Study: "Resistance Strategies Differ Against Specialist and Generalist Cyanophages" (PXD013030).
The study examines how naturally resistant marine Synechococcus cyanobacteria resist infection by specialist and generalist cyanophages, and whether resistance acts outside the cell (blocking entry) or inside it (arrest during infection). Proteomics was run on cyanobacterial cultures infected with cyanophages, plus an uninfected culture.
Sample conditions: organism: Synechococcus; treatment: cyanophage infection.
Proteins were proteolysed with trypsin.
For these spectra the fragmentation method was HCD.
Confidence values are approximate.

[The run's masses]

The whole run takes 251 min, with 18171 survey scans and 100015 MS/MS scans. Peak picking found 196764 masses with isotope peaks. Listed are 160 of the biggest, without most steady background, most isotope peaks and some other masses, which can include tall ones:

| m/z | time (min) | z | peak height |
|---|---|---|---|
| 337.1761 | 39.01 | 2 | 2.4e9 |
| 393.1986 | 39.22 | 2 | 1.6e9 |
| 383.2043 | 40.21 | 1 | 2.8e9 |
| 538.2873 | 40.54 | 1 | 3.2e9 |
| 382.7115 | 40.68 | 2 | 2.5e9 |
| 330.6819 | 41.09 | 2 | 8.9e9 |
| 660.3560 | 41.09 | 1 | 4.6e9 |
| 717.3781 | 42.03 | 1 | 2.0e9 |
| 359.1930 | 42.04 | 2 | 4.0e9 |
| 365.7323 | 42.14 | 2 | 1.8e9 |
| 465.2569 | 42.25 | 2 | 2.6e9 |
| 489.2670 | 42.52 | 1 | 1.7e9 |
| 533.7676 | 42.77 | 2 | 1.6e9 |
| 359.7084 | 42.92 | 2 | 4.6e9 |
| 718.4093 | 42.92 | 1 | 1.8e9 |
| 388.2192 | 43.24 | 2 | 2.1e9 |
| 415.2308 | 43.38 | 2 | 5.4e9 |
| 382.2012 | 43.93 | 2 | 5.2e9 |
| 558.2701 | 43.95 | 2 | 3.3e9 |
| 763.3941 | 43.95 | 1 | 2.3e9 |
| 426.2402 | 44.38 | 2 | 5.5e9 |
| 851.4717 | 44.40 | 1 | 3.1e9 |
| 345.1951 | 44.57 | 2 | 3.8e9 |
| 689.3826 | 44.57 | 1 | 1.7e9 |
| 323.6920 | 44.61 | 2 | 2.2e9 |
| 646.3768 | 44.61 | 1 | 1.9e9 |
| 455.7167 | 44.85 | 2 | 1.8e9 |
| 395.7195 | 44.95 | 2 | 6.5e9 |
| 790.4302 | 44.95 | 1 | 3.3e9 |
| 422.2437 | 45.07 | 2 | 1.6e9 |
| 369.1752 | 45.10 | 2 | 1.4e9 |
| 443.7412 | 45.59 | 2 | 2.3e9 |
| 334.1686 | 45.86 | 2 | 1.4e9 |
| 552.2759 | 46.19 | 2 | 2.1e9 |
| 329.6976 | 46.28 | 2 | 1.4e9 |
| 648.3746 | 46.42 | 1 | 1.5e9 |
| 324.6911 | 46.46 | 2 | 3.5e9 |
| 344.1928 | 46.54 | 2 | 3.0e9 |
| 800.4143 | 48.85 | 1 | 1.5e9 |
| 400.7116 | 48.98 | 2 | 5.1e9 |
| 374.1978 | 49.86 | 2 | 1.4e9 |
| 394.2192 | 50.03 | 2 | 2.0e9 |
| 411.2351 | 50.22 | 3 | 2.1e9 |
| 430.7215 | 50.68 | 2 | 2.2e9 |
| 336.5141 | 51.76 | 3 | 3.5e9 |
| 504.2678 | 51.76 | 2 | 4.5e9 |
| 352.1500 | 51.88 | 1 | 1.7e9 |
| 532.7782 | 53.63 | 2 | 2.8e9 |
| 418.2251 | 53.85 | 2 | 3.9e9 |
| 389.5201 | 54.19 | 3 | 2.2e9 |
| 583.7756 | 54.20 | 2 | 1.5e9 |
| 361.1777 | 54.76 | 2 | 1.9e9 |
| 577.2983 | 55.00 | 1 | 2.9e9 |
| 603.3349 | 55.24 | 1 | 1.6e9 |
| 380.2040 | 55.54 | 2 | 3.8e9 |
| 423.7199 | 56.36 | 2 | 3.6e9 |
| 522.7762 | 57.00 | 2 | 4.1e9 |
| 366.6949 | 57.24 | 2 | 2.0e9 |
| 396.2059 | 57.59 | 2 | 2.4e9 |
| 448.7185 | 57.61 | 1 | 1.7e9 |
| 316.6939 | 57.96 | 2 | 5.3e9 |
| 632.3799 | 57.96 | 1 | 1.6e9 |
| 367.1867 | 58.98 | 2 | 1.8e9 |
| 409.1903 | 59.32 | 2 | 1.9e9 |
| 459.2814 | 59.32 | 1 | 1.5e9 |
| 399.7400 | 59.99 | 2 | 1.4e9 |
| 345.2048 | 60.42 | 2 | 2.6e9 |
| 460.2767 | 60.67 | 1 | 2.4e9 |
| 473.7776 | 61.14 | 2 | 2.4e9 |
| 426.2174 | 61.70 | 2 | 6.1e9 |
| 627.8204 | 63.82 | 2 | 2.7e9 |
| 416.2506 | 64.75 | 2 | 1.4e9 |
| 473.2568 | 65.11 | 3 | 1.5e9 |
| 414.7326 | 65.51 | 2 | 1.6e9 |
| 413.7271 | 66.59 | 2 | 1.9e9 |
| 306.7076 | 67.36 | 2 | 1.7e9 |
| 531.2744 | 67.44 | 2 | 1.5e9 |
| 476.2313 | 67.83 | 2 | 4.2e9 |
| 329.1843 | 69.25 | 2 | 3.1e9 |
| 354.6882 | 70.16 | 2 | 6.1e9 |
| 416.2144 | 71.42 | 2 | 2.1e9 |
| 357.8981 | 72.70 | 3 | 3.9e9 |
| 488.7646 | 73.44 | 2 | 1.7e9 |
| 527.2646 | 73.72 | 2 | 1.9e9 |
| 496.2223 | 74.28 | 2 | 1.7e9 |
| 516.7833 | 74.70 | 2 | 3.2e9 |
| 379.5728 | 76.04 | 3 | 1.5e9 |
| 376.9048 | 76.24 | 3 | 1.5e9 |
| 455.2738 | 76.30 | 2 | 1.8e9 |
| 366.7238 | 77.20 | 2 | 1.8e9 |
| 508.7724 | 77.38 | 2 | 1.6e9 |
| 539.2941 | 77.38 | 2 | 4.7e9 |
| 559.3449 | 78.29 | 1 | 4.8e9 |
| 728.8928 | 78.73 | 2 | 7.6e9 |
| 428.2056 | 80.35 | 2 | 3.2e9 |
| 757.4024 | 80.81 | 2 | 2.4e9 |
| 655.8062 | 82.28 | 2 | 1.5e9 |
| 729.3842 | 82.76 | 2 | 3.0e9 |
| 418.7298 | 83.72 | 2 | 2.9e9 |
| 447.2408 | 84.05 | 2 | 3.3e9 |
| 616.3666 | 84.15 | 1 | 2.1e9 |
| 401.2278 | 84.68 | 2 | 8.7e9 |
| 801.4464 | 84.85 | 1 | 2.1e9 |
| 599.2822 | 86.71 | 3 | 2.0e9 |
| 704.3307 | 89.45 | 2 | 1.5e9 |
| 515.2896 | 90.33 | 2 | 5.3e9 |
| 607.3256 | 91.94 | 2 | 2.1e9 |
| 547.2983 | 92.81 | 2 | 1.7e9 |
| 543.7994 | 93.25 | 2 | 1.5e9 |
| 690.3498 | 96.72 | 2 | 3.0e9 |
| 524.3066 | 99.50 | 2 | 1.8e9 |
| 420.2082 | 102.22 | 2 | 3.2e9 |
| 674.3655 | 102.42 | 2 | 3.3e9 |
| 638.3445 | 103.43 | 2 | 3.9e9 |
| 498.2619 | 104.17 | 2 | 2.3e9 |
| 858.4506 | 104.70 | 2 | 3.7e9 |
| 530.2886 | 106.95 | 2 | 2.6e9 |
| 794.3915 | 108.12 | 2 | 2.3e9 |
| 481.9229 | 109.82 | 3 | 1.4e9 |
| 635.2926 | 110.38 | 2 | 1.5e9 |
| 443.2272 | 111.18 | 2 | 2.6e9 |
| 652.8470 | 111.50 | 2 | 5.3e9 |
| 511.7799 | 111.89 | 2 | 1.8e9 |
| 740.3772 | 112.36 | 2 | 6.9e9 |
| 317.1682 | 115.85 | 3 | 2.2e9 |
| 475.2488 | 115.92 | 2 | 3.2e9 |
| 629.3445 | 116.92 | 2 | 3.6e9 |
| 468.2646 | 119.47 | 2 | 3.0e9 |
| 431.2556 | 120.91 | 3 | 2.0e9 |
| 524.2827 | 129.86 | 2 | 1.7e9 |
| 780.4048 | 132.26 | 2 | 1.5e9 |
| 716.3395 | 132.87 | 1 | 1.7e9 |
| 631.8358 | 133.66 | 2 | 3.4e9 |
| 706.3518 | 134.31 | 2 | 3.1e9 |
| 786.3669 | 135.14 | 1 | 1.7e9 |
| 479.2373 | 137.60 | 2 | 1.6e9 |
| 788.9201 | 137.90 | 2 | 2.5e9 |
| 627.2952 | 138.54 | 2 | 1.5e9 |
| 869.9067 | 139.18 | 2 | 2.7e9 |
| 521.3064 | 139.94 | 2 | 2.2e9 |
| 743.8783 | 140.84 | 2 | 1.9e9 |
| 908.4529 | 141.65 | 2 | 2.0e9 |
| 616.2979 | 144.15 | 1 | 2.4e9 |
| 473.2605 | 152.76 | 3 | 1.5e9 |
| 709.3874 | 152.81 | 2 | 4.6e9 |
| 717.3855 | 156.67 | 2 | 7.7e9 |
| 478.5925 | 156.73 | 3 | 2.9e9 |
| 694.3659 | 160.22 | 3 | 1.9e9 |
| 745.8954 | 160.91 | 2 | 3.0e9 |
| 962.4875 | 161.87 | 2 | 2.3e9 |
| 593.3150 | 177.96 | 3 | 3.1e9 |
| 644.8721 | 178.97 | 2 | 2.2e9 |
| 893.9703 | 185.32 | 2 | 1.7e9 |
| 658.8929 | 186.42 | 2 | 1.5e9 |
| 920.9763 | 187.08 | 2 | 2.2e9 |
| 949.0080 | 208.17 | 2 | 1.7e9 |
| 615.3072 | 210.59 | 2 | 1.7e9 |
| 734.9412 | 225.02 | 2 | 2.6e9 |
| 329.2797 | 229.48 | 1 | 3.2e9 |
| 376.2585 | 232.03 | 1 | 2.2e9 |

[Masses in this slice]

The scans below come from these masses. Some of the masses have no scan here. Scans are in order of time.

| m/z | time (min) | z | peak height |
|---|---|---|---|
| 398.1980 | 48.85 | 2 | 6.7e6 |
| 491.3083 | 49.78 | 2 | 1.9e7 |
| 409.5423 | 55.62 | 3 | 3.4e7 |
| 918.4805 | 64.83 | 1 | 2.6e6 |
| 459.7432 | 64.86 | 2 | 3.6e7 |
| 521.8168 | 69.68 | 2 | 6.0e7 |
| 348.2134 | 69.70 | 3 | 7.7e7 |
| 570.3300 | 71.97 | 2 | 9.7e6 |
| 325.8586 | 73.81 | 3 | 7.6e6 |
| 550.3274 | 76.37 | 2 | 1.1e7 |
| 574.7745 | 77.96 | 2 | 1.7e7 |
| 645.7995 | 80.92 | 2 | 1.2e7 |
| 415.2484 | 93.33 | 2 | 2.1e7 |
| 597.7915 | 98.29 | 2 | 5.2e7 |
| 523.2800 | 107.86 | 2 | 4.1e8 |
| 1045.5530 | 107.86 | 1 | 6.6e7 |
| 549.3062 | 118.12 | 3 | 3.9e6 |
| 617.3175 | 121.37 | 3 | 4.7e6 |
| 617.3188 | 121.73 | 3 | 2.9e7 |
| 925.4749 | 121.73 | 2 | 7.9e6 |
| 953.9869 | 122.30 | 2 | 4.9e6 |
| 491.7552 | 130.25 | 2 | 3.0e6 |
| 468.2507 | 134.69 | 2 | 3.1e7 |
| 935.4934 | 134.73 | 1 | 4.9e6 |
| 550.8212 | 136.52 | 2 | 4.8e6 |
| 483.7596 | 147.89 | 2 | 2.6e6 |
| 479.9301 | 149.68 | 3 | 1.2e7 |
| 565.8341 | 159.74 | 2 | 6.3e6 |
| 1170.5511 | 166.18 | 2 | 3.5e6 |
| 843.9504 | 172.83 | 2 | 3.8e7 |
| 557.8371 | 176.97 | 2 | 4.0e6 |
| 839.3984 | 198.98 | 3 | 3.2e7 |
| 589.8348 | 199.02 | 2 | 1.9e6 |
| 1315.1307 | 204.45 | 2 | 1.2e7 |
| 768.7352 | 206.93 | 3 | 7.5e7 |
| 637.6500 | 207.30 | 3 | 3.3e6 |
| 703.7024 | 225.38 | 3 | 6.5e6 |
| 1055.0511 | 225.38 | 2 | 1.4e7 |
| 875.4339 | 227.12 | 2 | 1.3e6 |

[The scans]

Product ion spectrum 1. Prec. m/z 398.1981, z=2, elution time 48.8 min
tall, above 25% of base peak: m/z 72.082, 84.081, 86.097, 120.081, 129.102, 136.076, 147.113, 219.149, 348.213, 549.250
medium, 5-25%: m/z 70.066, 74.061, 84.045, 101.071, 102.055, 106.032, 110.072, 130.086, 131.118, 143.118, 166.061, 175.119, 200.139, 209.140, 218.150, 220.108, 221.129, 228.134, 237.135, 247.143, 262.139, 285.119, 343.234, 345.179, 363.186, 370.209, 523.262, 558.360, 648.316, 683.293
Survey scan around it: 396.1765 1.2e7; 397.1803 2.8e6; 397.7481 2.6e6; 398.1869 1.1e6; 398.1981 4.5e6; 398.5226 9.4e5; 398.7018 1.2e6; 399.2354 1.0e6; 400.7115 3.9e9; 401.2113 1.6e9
Call: FVGETDK 98%
What each peak is:
y1 147.11
y2 262.14
y3 363.19
y5 549.25
y6 648.32
b2 247.14
y1-H2O 129.10
y1-NH3 130.09
y3-H2O 345.18
a2 219.15
imm. V 72.08
imm. T 74.06
imm. E-H2O 84.05
imm. K-NH3 84.08
imm. E 102.06
imm. F 120.08

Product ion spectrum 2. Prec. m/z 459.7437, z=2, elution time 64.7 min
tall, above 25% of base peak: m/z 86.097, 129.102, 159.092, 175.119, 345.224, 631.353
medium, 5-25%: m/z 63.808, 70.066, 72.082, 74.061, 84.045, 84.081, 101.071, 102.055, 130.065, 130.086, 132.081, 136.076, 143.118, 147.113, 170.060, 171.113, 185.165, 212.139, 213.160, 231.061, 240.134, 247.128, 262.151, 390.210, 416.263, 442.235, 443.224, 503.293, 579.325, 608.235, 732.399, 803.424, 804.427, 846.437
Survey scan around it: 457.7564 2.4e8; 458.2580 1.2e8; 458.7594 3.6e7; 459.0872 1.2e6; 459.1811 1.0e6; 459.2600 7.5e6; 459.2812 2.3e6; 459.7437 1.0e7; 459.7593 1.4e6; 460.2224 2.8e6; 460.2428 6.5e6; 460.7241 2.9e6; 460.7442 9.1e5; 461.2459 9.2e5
Call: WTQIQSR 99%
What each peak is:
y1 175.12
y2 262.15
y3 390.21
y4 503.29
y5 631.35
y6 732.40
imm. T 74.06
imm. Q-NH3 84.05
imm. L/I 86.10
imm. Q 101.07
imm. W 159.09

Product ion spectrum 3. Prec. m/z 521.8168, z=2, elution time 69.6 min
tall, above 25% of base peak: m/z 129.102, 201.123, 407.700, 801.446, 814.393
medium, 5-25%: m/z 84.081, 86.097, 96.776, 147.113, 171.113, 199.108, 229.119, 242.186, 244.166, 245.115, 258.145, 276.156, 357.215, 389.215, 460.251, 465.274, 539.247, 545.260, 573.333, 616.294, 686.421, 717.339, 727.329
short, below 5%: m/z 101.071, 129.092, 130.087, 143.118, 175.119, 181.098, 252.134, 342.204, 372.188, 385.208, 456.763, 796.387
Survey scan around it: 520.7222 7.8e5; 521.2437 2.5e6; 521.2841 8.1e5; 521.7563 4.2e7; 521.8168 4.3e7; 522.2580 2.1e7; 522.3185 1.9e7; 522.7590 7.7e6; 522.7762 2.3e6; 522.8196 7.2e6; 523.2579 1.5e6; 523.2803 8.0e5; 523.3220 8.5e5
Call: LKDLLANQK 99%
What each peak is:
y1 147.11
y3 389.22
y4 460.25
y5 573.33
y6 686.42
y7 801.45
y8++ 465.27
b2 242.19
b3 357.22
y1-H2O 129.10
y1-NH3 130.09
y2-NH3 258.15
y3-NH3 372.19
y8-NH3++ 456.76
int. DLL 342.20
imm. K-NH3 84.08
imm. L/I 86.10
imm. Q 101.07

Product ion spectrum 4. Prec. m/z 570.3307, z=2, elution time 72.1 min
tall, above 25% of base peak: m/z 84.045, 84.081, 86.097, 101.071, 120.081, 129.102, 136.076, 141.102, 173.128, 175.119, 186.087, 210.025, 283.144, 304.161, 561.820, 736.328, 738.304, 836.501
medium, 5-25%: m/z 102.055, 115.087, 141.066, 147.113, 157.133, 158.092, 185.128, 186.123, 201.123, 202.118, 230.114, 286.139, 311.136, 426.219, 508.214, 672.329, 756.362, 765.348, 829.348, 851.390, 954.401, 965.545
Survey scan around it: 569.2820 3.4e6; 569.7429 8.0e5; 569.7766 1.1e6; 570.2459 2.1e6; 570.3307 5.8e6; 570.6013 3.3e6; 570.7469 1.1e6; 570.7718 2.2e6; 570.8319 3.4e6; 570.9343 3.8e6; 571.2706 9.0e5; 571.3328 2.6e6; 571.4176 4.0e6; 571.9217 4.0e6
Call: RLQPLVEER 90%
What each peak is:
y1 175.12
y2 304.16
b7 836.50
b8 965.55
y1-NH3 158.09
parent-NH3++ 561.82
imm. E-H2O 84.05
imm. L/I 86.10
imm. Q 101.07
imm. E 102.06

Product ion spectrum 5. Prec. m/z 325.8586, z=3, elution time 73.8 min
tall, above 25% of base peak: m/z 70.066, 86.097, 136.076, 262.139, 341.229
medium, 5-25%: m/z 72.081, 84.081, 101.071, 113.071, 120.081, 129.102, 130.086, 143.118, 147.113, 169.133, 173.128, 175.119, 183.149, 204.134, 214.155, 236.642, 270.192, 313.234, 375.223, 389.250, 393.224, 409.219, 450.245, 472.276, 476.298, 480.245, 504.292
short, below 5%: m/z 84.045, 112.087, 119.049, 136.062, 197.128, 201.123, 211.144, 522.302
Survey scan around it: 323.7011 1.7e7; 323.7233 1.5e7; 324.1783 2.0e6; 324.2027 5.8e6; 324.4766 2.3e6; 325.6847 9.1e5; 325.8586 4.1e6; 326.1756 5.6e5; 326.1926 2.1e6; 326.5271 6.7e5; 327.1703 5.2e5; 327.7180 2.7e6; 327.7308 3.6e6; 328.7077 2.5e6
Call: RLAYPIDK 99%
What each peak is:
y1 147.11
y2 262.14
y3 375.22
y4 472.28
y4++ 236.64
b2 270.19
b3 341.23
b4 504.29
y1-H2O 129.10
y1-NH3 130.09
a3 313.23
a4 476.30
int. PI-CO 183.15
int. PI 211.14
imm. P 70.07
imm. K-NH3 84.08
imm. L/I 86.10
imm. R-NH3 112.09
imm. Y 136.08

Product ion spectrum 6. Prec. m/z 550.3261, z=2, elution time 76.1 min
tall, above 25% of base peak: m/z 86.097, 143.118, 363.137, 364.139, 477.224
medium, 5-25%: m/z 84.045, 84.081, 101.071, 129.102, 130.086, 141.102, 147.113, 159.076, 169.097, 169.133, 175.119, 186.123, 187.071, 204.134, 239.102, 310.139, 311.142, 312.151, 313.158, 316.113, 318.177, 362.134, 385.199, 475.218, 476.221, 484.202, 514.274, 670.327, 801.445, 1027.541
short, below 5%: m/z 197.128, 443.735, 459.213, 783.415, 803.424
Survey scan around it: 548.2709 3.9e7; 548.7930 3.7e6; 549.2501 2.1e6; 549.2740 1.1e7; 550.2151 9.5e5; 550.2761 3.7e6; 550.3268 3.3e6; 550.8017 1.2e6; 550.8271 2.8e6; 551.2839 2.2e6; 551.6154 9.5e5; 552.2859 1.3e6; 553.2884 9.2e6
Call: [Carbamidomethyl]-LKDLLANQK 30%; else ELGKQIGGLGK 10%; else LK[Carbamidomethyl]DLLANQK 10%
What each peak is, assuming the first:
y1 147.11
y7 801.45
y1-H2O 129.10
y1-NH3 130.09
a1 143.12
imm. Q-NH3 84.05
imm. K-NH3 84.08
imm. L/I 86.10
imm. Q 101.07

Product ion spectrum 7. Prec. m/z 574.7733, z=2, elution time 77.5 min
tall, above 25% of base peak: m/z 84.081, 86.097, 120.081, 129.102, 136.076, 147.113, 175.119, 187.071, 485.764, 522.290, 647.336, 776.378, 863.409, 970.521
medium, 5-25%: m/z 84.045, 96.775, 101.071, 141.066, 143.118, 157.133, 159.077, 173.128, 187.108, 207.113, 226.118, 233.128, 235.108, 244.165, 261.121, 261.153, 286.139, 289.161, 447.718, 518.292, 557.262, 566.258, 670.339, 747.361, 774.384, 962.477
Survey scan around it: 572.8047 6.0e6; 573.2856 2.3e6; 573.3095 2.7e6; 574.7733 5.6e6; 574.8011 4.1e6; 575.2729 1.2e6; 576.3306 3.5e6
Call: ADVSEETLER 99%
What each peak is:
y1 175.12
y4 518.29
y5 647.34
y6 776.38
y7 863.41
y8 962.48
b2 187.07
b3 286.14
a2 159.08
parent-NH3++ 566.26
imm. E-H2O 84.05
imm. L/I 86.10

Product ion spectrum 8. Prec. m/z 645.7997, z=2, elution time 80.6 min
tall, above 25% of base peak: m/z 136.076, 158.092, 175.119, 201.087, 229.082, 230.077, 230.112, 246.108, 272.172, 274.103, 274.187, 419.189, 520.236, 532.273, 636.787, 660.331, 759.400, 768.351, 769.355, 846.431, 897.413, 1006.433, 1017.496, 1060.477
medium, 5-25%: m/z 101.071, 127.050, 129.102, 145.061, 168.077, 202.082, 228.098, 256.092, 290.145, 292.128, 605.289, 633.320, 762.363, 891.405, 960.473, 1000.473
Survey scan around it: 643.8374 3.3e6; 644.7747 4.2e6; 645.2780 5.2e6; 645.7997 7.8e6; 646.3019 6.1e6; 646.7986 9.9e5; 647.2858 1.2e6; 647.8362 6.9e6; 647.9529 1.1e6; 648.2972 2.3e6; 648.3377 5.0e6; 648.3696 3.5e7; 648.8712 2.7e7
Call: not identified

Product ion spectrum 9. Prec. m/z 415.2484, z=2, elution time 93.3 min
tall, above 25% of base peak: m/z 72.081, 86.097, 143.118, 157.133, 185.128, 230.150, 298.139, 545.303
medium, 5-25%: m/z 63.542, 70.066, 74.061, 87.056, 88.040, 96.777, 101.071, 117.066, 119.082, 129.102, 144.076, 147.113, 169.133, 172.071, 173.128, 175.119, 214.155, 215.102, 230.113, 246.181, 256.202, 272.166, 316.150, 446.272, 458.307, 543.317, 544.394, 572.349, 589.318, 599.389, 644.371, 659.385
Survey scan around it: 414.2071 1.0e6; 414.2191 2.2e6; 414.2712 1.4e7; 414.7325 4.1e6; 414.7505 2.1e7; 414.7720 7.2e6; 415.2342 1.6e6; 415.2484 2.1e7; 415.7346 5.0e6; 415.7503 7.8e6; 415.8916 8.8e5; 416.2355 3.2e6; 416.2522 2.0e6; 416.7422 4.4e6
Call: KGAVDAIR 30%
What each peak is:
y1 175.12
y6 644.37
imm. V 72.08
imm. L/I 86.10
imm. D 88.04

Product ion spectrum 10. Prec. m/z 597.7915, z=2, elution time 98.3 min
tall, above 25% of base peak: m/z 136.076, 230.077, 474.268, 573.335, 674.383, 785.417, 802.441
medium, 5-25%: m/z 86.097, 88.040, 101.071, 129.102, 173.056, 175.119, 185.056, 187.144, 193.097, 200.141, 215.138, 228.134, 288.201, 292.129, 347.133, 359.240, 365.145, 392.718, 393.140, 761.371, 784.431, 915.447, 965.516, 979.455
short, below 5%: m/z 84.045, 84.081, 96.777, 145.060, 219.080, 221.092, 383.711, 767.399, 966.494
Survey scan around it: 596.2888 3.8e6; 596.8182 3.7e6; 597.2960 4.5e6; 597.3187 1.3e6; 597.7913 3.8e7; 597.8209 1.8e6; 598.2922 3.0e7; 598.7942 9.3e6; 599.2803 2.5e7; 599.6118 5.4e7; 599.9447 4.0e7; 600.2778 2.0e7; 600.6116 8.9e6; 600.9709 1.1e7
Call: DGGYQTVDAIR 99%
What each peak is:
y1 175.12
y2 288.20
y3 359.24
y4 474.27
y5 573.34
y6 674.38
y7 802.44
b2 173.06
b3 230.08
b4 393.14
y7-H2O 784.43
y7-NH3 785.42
y7-H2O++ 392.72
a1 88.04
a2 145.06
a4 365.15
int. GY-CO 193.10
int. GY 221.09
int. YQ 292.13
imm. Q-NH3 84.05
imm. L/I 86.10
imm. Q 101.07
imm. Y 136.08

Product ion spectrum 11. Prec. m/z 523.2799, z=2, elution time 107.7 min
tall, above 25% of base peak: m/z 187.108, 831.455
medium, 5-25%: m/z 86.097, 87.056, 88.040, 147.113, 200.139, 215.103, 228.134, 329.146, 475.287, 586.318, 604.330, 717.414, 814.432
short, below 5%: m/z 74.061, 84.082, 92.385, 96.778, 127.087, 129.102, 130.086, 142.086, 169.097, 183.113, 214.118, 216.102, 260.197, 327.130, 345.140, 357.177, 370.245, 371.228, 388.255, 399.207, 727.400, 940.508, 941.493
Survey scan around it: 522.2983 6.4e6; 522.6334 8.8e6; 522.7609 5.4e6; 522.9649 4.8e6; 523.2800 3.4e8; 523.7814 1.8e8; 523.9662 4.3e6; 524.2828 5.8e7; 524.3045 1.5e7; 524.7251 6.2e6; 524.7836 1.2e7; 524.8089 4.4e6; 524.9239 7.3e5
Call: DVNLESQLK 99%
What each peak is:
y1 147.11
y2 260.20
y3 388.26
y4 475.29
y5 604.33
y6 717.41
y7 831.46
b2 215.10
b3 329.15
y1-H2O 129.10
y1-NH3 130.09
y3-H2O 370.25
y3-NH3 371.23
y5-H2O 586.32
y7-NH3 814.43
a1 88.04
a2 187.11
int. NL-CO 200.14
int. VN 214.12
int. NL 228.13
int. ESQ-H2O 327.13
int. ESQ 345.14
int. NLE 357.18
imm. K-NH3 84.08
imm. L/I 86.10
imm. N 87.06

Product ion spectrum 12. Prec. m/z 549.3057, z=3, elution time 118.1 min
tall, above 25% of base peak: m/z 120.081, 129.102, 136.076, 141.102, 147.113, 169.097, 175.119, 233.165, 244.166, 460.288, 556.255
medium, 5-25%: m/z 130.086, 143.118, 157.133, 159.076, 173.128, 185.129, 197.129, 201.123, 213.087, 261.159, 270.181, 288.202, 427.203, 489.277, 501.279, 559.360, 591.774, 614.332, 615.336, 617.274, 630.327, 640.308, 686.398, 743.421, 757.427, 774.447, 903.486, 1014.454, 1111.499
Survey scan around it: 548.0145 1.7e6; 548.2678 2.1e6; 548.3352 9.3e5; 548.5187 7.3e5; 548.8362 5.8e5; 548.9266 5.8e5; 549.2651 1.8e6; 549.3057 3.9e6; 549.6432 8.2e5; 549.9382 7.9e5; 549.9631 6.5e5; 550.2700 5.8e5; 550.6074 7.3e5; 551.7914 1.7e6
Call: RVLM[Oxidation]GGLEGSAVTAIR 90%
What each peak is:
y1 175.12
y2 288.20
y4 460.29
y5 559.36
y8 774.45
y9 903.49
b7 743.42
y8-NH3 757.43
b2-NH3++ 120.08

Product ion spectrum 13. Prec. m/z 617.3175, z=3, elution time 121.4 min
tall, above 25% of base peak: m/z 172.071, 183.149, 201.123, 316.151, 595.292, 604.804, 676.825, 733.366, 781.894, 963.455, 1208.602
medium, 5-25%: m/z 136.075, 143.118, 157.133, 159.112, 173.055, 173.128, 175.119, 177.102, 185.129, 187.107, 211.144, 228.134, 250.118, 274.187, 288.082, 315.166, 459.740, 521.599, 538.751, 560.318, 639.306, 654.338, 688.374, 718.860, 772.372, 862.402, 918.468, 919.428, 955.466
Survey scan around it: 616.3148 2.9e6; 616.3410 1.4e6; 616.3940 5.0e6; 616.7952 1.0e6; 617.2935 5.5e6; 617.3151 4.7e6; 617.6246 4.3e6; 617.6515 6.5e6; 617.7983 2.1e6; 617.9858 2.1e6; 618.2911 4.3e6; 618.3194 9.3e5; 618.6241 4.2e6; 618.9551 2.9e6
Call: GGISVEVPAGLEHNQSQK 90%
What each peak is:
y11 1208.60
y11++ 604.80
y12++ 654.34
y13++ 718.86
b3 228.13
b4 315.17
int. SVE 316.15

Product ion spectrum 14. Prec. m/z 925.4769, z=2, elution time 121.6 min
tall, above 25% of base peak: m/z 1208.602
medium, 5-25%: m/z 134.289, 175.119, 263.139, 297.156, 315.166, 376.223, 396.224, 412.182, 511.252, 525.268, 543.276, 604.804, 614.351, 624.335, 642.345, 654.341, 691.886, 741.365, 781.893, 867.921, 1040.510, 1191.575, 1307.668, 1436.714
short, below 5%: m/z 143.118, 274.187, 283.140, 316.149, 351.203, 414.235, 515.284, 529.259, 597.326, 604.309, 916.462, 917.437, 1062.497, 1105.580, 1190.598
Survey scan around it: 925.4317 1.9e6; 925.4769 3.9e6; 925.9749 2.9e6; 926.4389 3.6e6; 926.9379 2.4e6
Same neutral mass as scan 13, in a different charge state and at about the same time. Recurring here: scan 13's b4, y11, y11++ and y12++.
Call: GGISVEVPAGLEHNQSQK 90%
What each peak is:
y5 604.31
y6 741.37
y9 1040.51
y11 1208.60
y11++ 604.80
y12 1307.67
y12++ 654.34
y13 1436.71
b4 315.17
b5 414.24
b6 543.28
b7 642.35
y11-H2O 1190.60
y11-NH3 1191.58
b4-H2O 297.16
b5-H2O 396.22
b6-H2O 525.27
b7-H2O 624.34
a6 515.28
a7 614.35
parent-H2O++ 916.46
int. SVE 316.15

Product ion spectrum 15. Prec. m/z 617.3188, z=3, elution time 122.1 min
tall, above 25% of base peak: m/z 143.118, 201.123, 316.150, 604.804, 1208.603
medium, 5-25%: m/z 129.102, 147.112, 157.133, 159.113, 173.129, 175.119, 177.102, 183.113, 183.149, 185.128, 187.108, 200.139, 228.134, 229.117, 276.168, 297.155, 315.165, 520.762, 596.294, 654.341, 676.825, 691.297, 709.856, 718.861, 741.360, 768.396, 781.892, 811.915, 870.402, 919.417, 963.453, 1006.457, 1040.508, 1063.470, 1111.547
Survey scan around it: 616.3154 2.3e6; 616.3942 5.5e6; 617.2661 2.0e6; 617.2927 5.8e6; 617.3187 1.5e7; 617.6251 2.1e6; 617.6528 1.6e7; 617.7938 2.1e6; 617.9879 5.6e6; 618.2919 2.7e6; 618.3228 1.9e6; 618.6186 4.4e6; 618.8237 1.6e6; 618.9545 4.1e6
The same precursor as scan 13. The peaks in common include that scan's b3, b4, y11, y11++, y12++ and y13++.
Call: GGISVEVPAGLEHNQSQK 99%
What each peak is:
y1 147.11
y6 741.36
y7 870.40
y9 1040.51
y9++ 520.76
y10 1111.55
y11 1208.60
y11++ 604.80
y12++ 654.34
y13++ 718.86
y14++ 768.40
y15++ 811.92
b3 228.13
b4 315.17
y1-H2O 129.10
y11-NH3++ 596.29
y13-H2O++ 709.86
b4-H2O 297.16
a3 200.14
int. SV-CO 159.11
int. IS-CO 173.13
int. IS-H2O 183.11
int. SV 187.11
int. IS 201.12
int. VE 229.12
int. SVE 316.15

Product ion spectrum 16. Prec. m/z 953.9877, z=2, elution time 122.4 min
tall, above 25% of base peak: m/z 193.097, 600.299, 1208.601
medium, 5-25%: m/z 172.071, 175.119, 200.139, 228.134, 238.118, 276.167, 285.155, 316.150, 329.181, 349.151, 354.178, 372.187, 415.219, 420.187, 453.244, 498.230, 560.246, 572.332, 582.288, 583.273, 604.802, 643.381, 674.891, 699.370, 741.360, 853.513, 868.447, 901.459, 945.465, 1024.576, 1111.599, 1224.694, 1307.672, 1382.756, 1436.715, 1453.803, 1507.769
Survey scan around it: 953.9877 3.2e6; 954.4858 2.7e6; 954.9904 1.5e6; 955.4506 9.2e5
Call: [Carbamidomethyl]-GGISVEVPAGLEHNQSQK 30%
What each peak is:
y6 741.36
y11 1208.60
y11++ 604.80
y12 1307.67
y13 1436.72
y16++ 868.45
b2 172.07
b3 285.16
b4 372.19
b6 600.30
b7 699.37
b4-H2O 354.18
b5-H2O 453.24
b6-H2O 582.29
parent-NH3++ 945.47
int. SVE 316.15
int. SVEV 415.22

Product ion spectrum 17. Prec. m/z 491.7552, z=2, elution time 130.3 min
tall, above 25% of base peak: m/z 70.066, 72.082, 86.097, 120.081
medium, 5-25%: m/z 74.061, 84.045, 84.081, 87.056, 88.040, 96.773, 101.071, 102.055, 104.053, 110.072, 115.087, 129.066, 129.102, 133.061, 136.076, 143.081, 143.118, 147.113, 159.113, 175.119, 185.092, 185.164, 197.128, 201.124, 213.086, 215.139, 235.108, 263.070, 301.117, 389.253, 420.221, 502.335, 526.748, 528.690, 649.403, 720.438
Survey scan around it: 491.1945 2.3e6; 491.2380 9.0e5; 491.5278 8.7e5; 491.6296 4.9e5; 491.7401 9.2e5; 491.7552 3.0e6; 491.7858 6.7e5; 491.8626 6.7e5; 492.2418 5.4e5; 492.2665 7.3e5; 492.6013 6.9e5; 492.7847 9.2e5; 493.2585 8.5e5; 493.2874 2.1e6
Call: M[Oxidation]DAFLTIR 85%
What each peak is:
y1 175.12
y3 389.25
y4 502.34
y5 649.40
y6 720.44
b2 263.07
imm. T 74.06
imm. L/I 86.10
imm. D 88.04
imm. M 104.05
imm. F 120.08

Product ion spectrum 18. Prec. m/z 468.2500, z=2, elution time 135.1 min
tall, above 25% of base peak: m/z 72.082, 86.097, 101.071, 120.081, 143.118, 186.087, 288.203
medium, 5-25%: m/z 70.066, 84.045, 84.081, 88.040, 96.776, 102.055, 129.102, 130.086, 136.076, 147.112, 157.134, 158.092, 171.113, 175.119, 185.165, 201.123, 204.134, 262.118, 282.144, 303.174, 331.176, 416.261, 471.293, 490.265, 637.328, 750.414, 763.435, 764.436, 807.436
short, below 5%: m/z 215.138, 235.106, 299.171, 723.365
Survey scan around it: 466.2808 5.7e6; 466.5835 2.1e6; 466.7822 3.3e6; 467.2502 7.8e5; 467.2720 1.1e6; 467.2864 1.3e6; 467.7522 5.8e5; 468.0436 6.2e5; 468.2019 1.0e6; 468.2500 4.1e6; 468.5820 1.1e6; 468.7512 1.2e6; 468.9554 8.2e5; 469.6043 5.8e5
Call: [Carbamidomethyl]-AGIFSDLR 85%
What each peak is:
y1 175.12
y2 288.20
y4 490.27
y5 637.33
y6 750.41
y7 807.44
b2 186.09
b3 299.17
a1 101.07
a2 158.09
int. GI-CO 143.12
int. GI 171.11
int. FS 235.11
imm. L/I 86.10
imm. D 88.04
imm. F 120.08

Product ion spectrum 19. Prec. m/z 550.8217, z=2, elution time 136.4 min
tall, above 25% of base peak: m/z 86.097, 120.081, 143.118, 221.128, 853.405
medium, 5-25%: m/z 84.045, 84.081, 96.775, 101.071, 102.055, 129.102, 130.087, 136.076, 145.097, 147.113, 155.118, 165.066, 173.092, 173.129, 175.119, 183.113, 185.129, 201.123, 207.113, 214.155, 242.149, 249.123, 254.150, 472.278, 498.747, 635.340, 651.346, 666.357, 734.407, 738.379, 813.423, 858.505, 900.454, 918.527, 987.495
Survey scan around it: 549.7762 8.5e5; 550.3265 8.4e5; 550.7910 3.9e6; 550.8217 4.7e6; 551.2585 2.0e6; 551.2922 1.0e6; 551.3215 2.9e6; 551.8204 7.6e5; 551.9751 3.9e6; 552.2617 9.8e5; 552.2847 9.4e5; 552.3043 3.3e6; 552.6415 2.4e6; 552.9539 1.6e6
Call: TAEALLQNLK 40%
What each peak is:
y1 147.11
b2 173.09
y1-H2O 129.10
y1-NH3 130.09
a2 145.10
imm. E-H2O 84.05
imm. K-NH3 84.08
imm. L/I 86.10
imm. Q 101.07
imm. E 102.06

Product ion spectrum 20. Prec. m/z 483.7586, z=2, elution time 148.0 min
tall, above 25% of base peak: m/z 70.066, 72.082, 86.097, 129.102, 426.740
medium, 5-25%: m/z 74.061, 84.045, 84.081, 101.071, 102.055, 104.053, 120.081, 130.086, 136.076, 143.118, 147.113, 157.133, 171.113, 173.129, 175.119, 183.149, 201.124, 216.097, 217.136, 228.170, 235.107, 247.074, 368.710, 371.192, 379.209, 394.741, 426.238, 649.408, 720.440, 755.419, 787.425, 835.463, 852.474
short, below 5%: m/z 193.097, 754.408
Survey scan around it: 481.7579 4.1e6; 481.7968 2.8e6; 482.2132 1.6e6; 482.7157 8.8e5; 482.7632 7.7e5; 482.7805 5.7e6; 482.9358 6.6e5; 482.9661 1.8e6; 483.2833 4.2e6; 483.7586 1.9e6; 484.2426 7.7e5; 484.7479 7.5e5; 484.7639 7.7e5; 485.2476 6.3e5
Against scan 17, the neutral mass is about 15.99 Da lighter. Shared peaks include that scan's y1, y5 and y6. Shifted by that mass: scan 17's b2 to 247.07.
Call: MDAFLTIR 75%
What each peak is:
y1 175.12
y5 649.41
y6 720.44
y7 835.46
b2 247.07
imm. T 74.06
imm. L/I 86.10
imm. M 104.05
imm. F 120.08

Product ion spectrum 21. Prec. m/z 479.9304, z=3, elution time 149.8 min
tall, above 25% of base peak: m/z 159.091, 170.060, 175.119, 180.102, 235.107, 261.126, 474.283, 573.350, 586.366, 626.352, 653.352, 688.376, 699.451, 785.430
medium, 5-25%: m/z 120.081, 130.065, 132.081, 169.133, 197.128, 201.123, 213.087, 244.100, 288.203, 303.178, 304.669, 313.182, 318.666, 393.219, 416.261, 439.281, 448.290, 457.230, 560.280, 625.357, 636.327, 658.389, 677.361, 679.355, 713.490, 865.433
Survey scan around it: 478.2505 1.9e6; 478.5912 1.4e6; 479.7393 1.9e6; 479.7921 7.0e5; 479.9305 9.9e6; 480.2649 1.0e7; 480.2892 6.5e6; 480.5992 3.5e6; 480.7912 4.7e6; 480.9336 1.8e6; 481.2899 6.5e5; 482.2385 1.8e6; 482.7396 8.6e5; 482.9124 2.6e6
Call: WNRPVPDVWLR 99%
What each peak is:
y1 175.12
y2 288.20
y3 474.28
y4 573.35
y5 688.38
y6 785.43
y6++ 393.22
y10++ 626.35
b3 457.23
b5 653.35
b7 865.43
b5-NH3 636.33
b5-NH3++ 318.67
a5 625.36
imm. W 159.09

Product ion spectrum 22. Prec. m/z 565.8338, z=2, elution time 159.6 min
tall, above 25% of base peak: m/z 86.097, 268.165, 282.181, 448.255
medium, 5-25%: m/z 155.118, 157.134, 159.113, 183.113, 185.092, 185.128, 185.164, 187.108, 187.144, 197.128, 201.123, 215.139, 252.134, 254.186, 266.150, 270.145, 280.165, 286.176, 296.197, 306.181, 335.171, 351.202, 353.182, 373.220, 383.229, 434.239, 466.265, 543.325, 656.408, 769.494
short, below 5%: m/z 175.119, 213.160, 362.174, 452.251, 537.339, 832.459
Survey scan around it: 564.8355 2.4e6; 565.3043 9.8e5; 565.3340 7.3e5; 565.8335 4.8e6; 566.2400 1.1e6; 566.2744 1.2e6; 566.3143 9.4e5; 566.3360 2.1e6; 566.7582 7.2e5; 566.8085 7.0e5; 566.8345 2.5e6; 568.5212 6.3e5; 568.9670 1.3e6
Call: TLM[Oxidation]LLGIPTR 99%
What each peak is:
y1 175.12
y3 373.22
y5 543.33
y6 656.41
y7 769.49
b2 215.14
b3 362.17
b2-H2O 197.13
a2 187.14
int. GIP 268.17
imm. L/I 86.10

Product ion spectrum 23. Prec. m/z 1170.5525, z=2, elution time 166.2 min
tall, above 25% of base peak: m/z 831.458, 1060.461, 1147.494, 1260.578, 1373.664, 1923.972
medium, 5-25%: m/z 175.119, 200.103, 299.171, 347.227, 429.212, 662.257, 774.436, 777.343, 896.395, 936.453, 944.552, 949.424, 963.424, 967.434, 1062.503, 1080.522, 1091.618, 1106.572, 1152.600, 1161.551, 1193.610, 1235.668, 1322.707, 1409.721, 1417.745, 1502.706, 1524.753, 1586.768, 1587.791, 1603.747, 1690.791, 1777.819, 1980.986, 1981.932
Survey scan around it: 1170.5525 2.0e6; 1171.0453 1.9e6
Call: IASSGFSSTEIISPGEGWC[Carbamidomethyl]AQR 99%
What each peak is:
y1 175.12
y6 777.34
y8 963.42
y9 1060.46
y10 1147.49
y11 1260.58
y12 1373.66
y13 1502.71
y14 1603.75
y15 1690.79
y16 1777.82
y18 1981.93
b10 967.43
b11 1080.52
b12 1193.61
b10-H2O 949.42
b11-H2O 1062.50
parent-H2O++ 1161.55
int. AQ 200.10

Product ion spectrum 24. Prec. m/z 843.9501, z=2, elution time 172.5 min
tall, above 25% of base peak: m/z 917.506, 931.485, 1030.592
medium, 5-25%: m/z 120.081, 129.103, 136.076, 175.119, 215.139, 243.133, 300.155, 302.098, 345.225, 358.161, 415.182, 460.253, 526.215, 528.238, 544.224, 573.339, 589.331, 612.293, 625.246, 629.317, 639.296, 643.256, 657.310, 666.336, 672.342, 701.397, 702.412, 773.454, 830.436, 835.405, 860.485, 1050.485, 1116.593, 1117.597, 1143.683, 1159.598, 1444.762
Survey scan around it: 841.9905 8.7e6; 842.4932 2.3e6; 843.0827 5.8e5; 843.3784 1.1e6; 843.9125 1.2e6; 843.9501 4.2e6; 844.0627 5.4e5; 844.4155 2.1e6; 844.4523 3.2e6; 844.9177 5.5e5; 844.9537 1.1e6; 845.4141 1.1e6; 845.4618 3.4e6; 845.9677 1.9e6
Call: IEDGELIGSALGSAGGLK 99%
What each peak is:
y7 589.33
y8 702.41
y9 773.45
y10 860.49
y11 917.51
y12 1030.59
y13 1143.68
y16 1444.76
b2 243.13
b3 358.16
b4 415.18
b5 544.22
b6 657.31
y1-H2O 129.10
b5-H2O 526.22
b6-H2O 639.30
a2 215.14
a6 629.32
int. GEL 300.16
int. EDG 302.10

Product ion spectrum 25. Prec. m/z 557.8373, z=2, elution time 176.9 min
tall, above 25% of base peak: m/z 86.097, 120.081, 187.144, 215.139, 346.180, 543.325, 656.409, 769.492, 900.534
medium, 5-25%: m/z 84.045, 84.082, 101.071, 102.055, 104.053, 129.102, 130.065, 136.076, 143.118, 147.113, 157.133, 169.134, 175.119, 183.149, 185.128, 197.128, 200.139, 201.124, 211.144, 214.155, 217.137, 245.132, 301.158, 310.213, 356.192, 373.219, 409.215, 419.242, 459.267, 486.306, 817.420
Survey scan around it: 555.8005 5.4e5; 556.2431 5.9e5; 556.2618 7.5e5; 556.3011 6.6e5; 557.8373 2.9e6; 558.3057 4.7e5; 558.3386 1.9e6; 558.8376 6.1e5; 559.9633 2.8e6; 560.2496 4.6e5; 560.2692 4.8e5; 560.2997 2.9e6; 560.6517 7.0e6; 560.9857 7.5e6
Against scan 22, the neutral mass is about 15.99 Da lighter. Recurring here: that scan's b2, y1, y3, y5, y6 and y7. Shifted by that mass: scan 22's b3 to 346.18.
Call: TLMLLGIPTR 99%
What each peak is:
y1 175.12
y3 373.22
y4 486.31
y5 543.33
y6 656.41
y7 769.49
y8 900.53
b2 215.14
b3 346.18
b4 459.27
y3-NH3 356.19
b2-H2O 197.13
a2 187.14
int. IP-CO 183.15
int. IP 211.14
int. LM-CO 217.14
int. LM 245.13
imm. L/I 86.10
imm. M 104.05

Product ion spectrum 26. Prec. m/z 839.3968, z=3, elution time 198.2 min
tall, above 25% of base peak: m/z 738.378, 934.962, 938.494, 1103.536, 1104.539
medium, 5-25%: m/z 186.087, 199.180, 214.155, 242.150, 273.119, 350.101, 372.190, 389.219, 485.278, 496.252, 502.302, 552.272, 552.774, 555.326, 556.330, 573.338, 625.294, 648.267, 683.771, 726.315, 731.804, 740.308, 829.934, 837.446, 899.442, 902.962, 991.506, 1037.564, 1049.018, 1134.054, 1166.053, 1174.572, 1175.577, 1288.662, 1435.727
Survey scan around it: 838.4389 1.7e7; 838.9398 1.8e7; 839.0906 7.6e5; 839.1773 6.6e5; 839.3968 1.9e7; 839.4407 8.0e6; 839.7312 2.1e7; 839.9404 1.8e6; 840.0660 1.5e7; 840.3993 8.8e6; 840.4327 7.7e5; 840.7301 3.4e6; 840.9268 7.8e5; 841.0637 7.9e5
Call: ANSM[Oxidation]DIAM[Oxidation]DRDNLVTVIESAYR 99%
What each peak is:
y4 496.25
y5 625.29
y6 738.38
y7 837.45
y8 938.49
y9 1037.56
y15++ 899.44
y16++ 934.96
y17++ 991.51
y18++ 1049.02
y20++ 1166.05
b2 186.09
b3 273.12
b6 648.27
b12++ 683.77
b13++ 740.31
y16-CH4SO++ 902.96
y20-CH4SO++ 1134.05
b13-NH3++ 731.80
int. SM[Oxidation]D 350.10

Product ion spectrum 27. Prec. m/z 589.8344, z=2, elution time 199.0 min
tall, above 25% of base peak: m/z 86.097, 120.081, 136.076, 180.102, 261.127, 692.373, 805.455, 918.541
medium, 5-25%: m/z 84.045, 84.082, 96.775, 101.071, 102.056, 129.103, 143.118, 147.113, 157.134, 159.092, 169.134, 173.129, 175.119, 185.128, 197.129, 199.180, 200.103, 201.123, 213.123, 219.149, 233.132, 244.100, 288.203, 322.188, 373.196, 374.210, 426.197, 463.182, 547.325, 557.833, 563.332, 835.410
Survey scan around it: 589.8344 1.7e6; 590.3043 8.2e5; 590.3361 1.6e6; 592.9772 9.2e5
Call: LM[Oxidation]LIEQLFR 99%
What each peak is:
y1 175.12
y2 322.19
y4 563.33
y5 692.37
y6 805.46
y7 918.54
b2 261.13
b3 374.21
b2-CH4SO 197.13
a2 233.13
parent-CH4SO++ 557.83
imm. E-H2O 84.05
imm. L/I 86.10
imm. Q 101.07
imm. E 102.06
imm. F 120.08

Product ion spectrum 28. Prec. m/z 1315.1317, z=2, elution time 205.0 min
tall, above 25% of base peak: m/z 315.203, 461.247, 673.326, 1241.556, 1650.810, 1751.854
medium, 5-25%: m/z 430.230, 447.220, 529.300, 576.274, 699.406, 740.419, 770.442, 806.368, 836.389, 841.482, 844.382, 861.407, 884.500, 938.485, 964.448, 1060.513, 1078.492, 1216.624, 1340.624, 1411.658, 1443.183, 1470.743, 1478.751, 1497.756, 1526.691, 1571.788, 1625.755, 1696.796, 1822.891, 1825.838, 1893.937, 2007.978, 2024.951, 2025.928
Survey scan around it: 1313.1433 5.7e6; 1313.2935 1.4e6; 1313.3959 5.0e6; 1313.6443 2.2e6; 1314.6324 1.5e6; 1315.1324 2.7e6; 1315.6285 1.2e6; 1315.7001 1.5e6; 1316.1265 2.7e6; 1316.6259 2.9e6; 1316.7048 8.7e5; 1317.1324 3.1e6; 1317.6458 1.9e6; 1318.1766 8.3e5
Call: unknown
Seems to contain ions of: AISEGYNAATGDYVDM[Oxidation]LAAGIVDPAK (2+, m/z 1314.63): y3 315.20, y4 430.23, y5 529.30, y7 699.41, y8 770.44, b8 806.37, y9 841.48, y12 1216.62, y14 1478.75, y16 1650.81, y17 1751.85, y18 1822.89, y19 1893.94, y20 2007.98

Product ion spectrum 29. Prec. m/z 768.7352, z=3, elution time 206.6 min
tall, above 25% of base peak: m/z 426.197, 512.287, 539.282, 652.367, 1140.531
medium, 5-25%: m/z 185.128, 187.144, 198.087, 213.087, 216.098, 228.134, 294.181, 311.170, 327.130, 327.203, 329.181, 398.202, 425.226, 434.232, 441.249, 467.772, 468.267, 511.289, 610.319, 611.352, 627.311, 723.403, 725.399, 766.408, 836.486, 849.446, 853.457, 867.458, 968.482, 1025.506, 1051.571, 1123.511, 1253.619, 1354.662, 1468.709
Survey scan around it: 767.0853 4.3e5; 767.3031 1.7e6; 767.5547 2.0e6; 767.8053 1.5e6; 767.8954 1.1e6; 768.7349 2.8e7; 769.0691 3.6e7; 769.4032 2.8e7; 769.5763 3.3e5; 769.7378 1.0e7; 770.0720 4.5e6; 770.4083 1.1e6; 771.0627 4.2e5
Call: not identified

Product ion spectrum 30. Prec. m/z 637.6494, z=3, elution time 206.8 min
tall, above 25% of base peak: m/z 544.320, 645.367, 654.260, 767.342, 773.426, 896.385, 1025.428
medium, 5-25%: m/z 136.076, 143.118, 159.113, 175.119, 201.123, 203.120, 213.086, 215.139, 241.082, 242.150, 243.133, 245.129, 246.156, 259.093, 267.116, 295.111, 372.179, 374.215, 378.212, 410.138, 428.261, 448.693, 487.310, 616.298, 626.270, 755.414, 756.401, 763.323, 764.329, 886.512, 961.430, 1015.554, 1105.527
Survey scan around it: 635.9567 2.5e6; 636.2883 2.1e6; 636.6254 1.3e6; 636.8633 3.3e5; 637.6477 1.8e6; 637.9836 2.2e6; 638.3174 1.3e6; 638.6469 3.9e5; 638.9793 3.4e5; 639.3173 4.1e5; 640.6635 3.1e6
Call: M[Oxidation]FDPFLEELQTGIQAR 99%
What each peak is:
y1 175.12
y2 246.16
y3 374.22
y5 544.32
y6 645.37
y7 773.43
y8 886.51
y9 1015.55
b2 295.11
b3 410.14
b5 654.26
b6 767.34
b7 896.39
b8 1025.43
y7-H2O 755.41
y7-NH3 756.40
y7-H2O++ 378.21
b8-CH4SO 961.43
a2 267.12
int. DP 213.09
int. LE-CO 215.14
int. EE-H2O 241.08
int. LQ 242.15
int. LE 243.13
int. PF 245.13
int. EE 259.09
int. LEE 372.18
int. PFLEE 616.30

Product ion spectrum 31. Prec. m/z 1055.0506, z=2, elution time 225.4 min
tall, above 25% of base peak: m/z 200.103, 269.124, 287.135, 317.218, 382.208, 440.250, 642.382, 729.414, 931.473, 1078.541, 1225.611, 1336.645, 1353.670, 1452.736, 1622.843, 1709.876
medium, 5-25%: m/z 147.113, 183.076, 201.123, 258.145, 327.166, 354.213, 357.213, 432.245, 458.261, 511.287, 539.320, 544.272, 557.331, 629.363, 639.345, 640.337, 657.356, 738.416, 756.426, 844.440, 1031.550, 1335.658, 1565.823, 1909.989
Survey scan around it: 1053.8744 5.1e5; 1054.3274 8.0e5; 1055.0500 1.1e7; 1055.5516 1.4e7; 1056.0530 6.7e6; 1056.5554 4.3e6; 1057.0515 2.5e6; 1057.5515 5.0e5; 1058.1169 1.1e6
Call: AQSISGLVQFFSDSPLDGLK 99%
What each peak is:
y1 147.11
y3 317.22
y4 432.25
y6 642.38
y7 729.41
y8 844.44
y9 931.47
y10 1078.54
y11 1225.61
y12 1353.67
y13 1452.74
y14 1565.82
y15 1622.84
y16 1709.88
y18 1909.99
b2 200.10
b3 287.14
b6 544.27
b7 657.36
b8 756.43
b10 1031.55
y12-H2O 1335.66
y12-NH3 1336.65
b2-NH3 183.08
b3-H2O 269.12
b4-H2O 382.21
b7-H2O 639.35
b8-H2O 738.42
a7 629.36
int. SI 201.12
int. ISG 258.15
int. SGLV 357.21

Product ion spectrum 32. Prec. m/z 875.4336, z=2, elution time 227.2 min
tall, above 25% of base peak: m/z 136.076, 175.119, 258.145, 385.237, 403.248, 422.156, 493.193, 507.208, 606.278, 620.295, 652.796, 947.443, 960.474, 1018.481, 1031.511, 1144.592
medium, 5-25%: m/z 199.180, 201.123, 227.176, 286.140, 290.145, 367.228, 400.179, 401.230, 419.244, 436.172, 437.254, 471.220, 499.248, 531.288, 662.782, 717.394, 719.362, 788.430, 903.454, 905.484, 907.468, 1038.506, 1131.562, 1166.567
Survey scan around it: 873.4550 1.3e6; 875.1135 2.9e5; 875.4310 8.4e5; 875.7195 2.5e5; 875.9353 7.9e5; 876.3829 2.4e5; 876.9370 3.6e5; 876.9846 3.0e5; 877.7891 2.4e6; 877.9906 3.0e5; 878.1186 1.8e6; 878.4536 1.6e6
Call: [Carbamidomethyl]-DLNAIQATGWFSDVR 25%; else D[Carbamidomethyl]LNAIQATGWFSDVR 10%
The site of the modification is ambiguous.
What each peak is, assuming the first:
y1 175.12
y9 1038.51
y10 1166.57
b2 286.14
b3 400.18
b4 471.22
y5-NH3 606.28
a2 258.15

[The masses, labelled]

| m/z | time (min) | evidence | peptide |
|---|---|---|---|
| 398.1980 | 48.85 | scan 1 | FVGETDK |
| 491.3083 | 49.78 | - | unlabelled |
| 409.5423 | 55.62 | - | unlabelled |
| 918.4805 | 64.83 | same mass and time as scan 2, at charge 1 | WTQIQSR |
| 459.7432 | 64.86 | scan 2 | WTQIQSR |
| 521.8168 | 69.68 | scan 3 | LKDLLANQK |
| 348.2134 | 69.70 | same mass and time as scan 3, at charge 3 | LKDLLANQK |
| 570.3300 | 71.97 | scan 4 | RLQPLVEER |
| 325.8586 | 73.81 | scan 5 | RLAYPIDK |
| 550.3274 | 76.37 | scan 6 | [Carbamidomethyl]-LKDLLANQK (only a guess) |
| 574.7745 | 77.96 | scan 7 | ADVSEETLER |
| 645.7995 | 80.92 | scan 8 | unlabelled |
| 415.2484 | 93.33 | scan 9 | KGAVDAIR (only a guess) |
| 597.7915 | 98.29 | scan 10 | DGGYQTVDAIR |
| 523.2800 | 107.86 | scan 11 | DVNLESQLK |
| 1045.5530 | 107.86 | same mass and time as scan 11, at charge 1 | DVNLESQLK |
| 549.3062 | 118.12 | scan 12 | RVLM[Oxidation]GGLEGSAVTAIR |
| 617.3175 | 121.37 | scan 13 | GGISVEVPAGLEHNQSQK |
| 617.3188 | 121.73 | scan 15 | GGISVEVPAGLEHNQSQK |
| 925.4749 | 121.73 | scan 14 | GGISVEVPAGLEHNQSQK |
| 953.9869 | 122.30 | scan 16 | [Carbamidomethyl]-GGISVEVPAGLEHNQSQK (only a guess) |
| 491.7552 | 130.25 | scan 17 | M[Oxidation]DAFLTIR |
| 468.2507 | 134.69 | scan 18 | [Carbamidomethyl]-AGIFSDLR |
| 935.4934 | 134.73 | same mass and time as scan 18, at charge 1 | [Carbamidomethyl]-AGIFSDLR |
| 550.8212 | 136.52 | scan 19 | TAEALLQNLK (only a guess) |
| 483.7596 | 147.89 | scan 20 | MDAFLTIR (uncertain) |
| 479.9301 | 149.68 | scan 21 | WNRPVPDVWLR |
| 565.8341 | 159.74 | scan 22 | TLM[Oxidation]LLGIPTR |
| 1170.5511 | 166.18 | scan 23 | IASSGFSSTEIISPGEGWC[Carbamidomethyl]AQR |
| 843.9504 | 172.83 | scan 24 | IEDGELIGSALGSAGGLK |
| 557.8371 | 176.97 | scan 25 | TLMLLGIPTR |
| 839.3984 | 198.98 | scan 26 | ANSM[Oxidation]DIAM[Oxidation]DRDNLVTVIESAYR |
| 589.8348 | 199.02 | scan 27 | LM[Oxidation]LIEQLFR |
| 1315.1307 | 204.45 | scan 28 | unlabelled |
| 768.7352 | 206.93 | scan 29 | unlabelled |
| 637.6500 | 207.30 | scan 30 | M[Oxidation]FDPFLEELQTGIQAR |
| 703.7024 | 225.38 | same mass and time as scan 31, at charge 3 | AQSISGLVQFFSDSPLDGLK |
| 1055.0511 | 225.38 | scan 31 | AQSISGLVQFFSDSPLDGLK |
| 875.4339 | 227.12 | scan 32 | [Carbamidomethyl]-DLNAIQATGWFSDVR (only a guess) |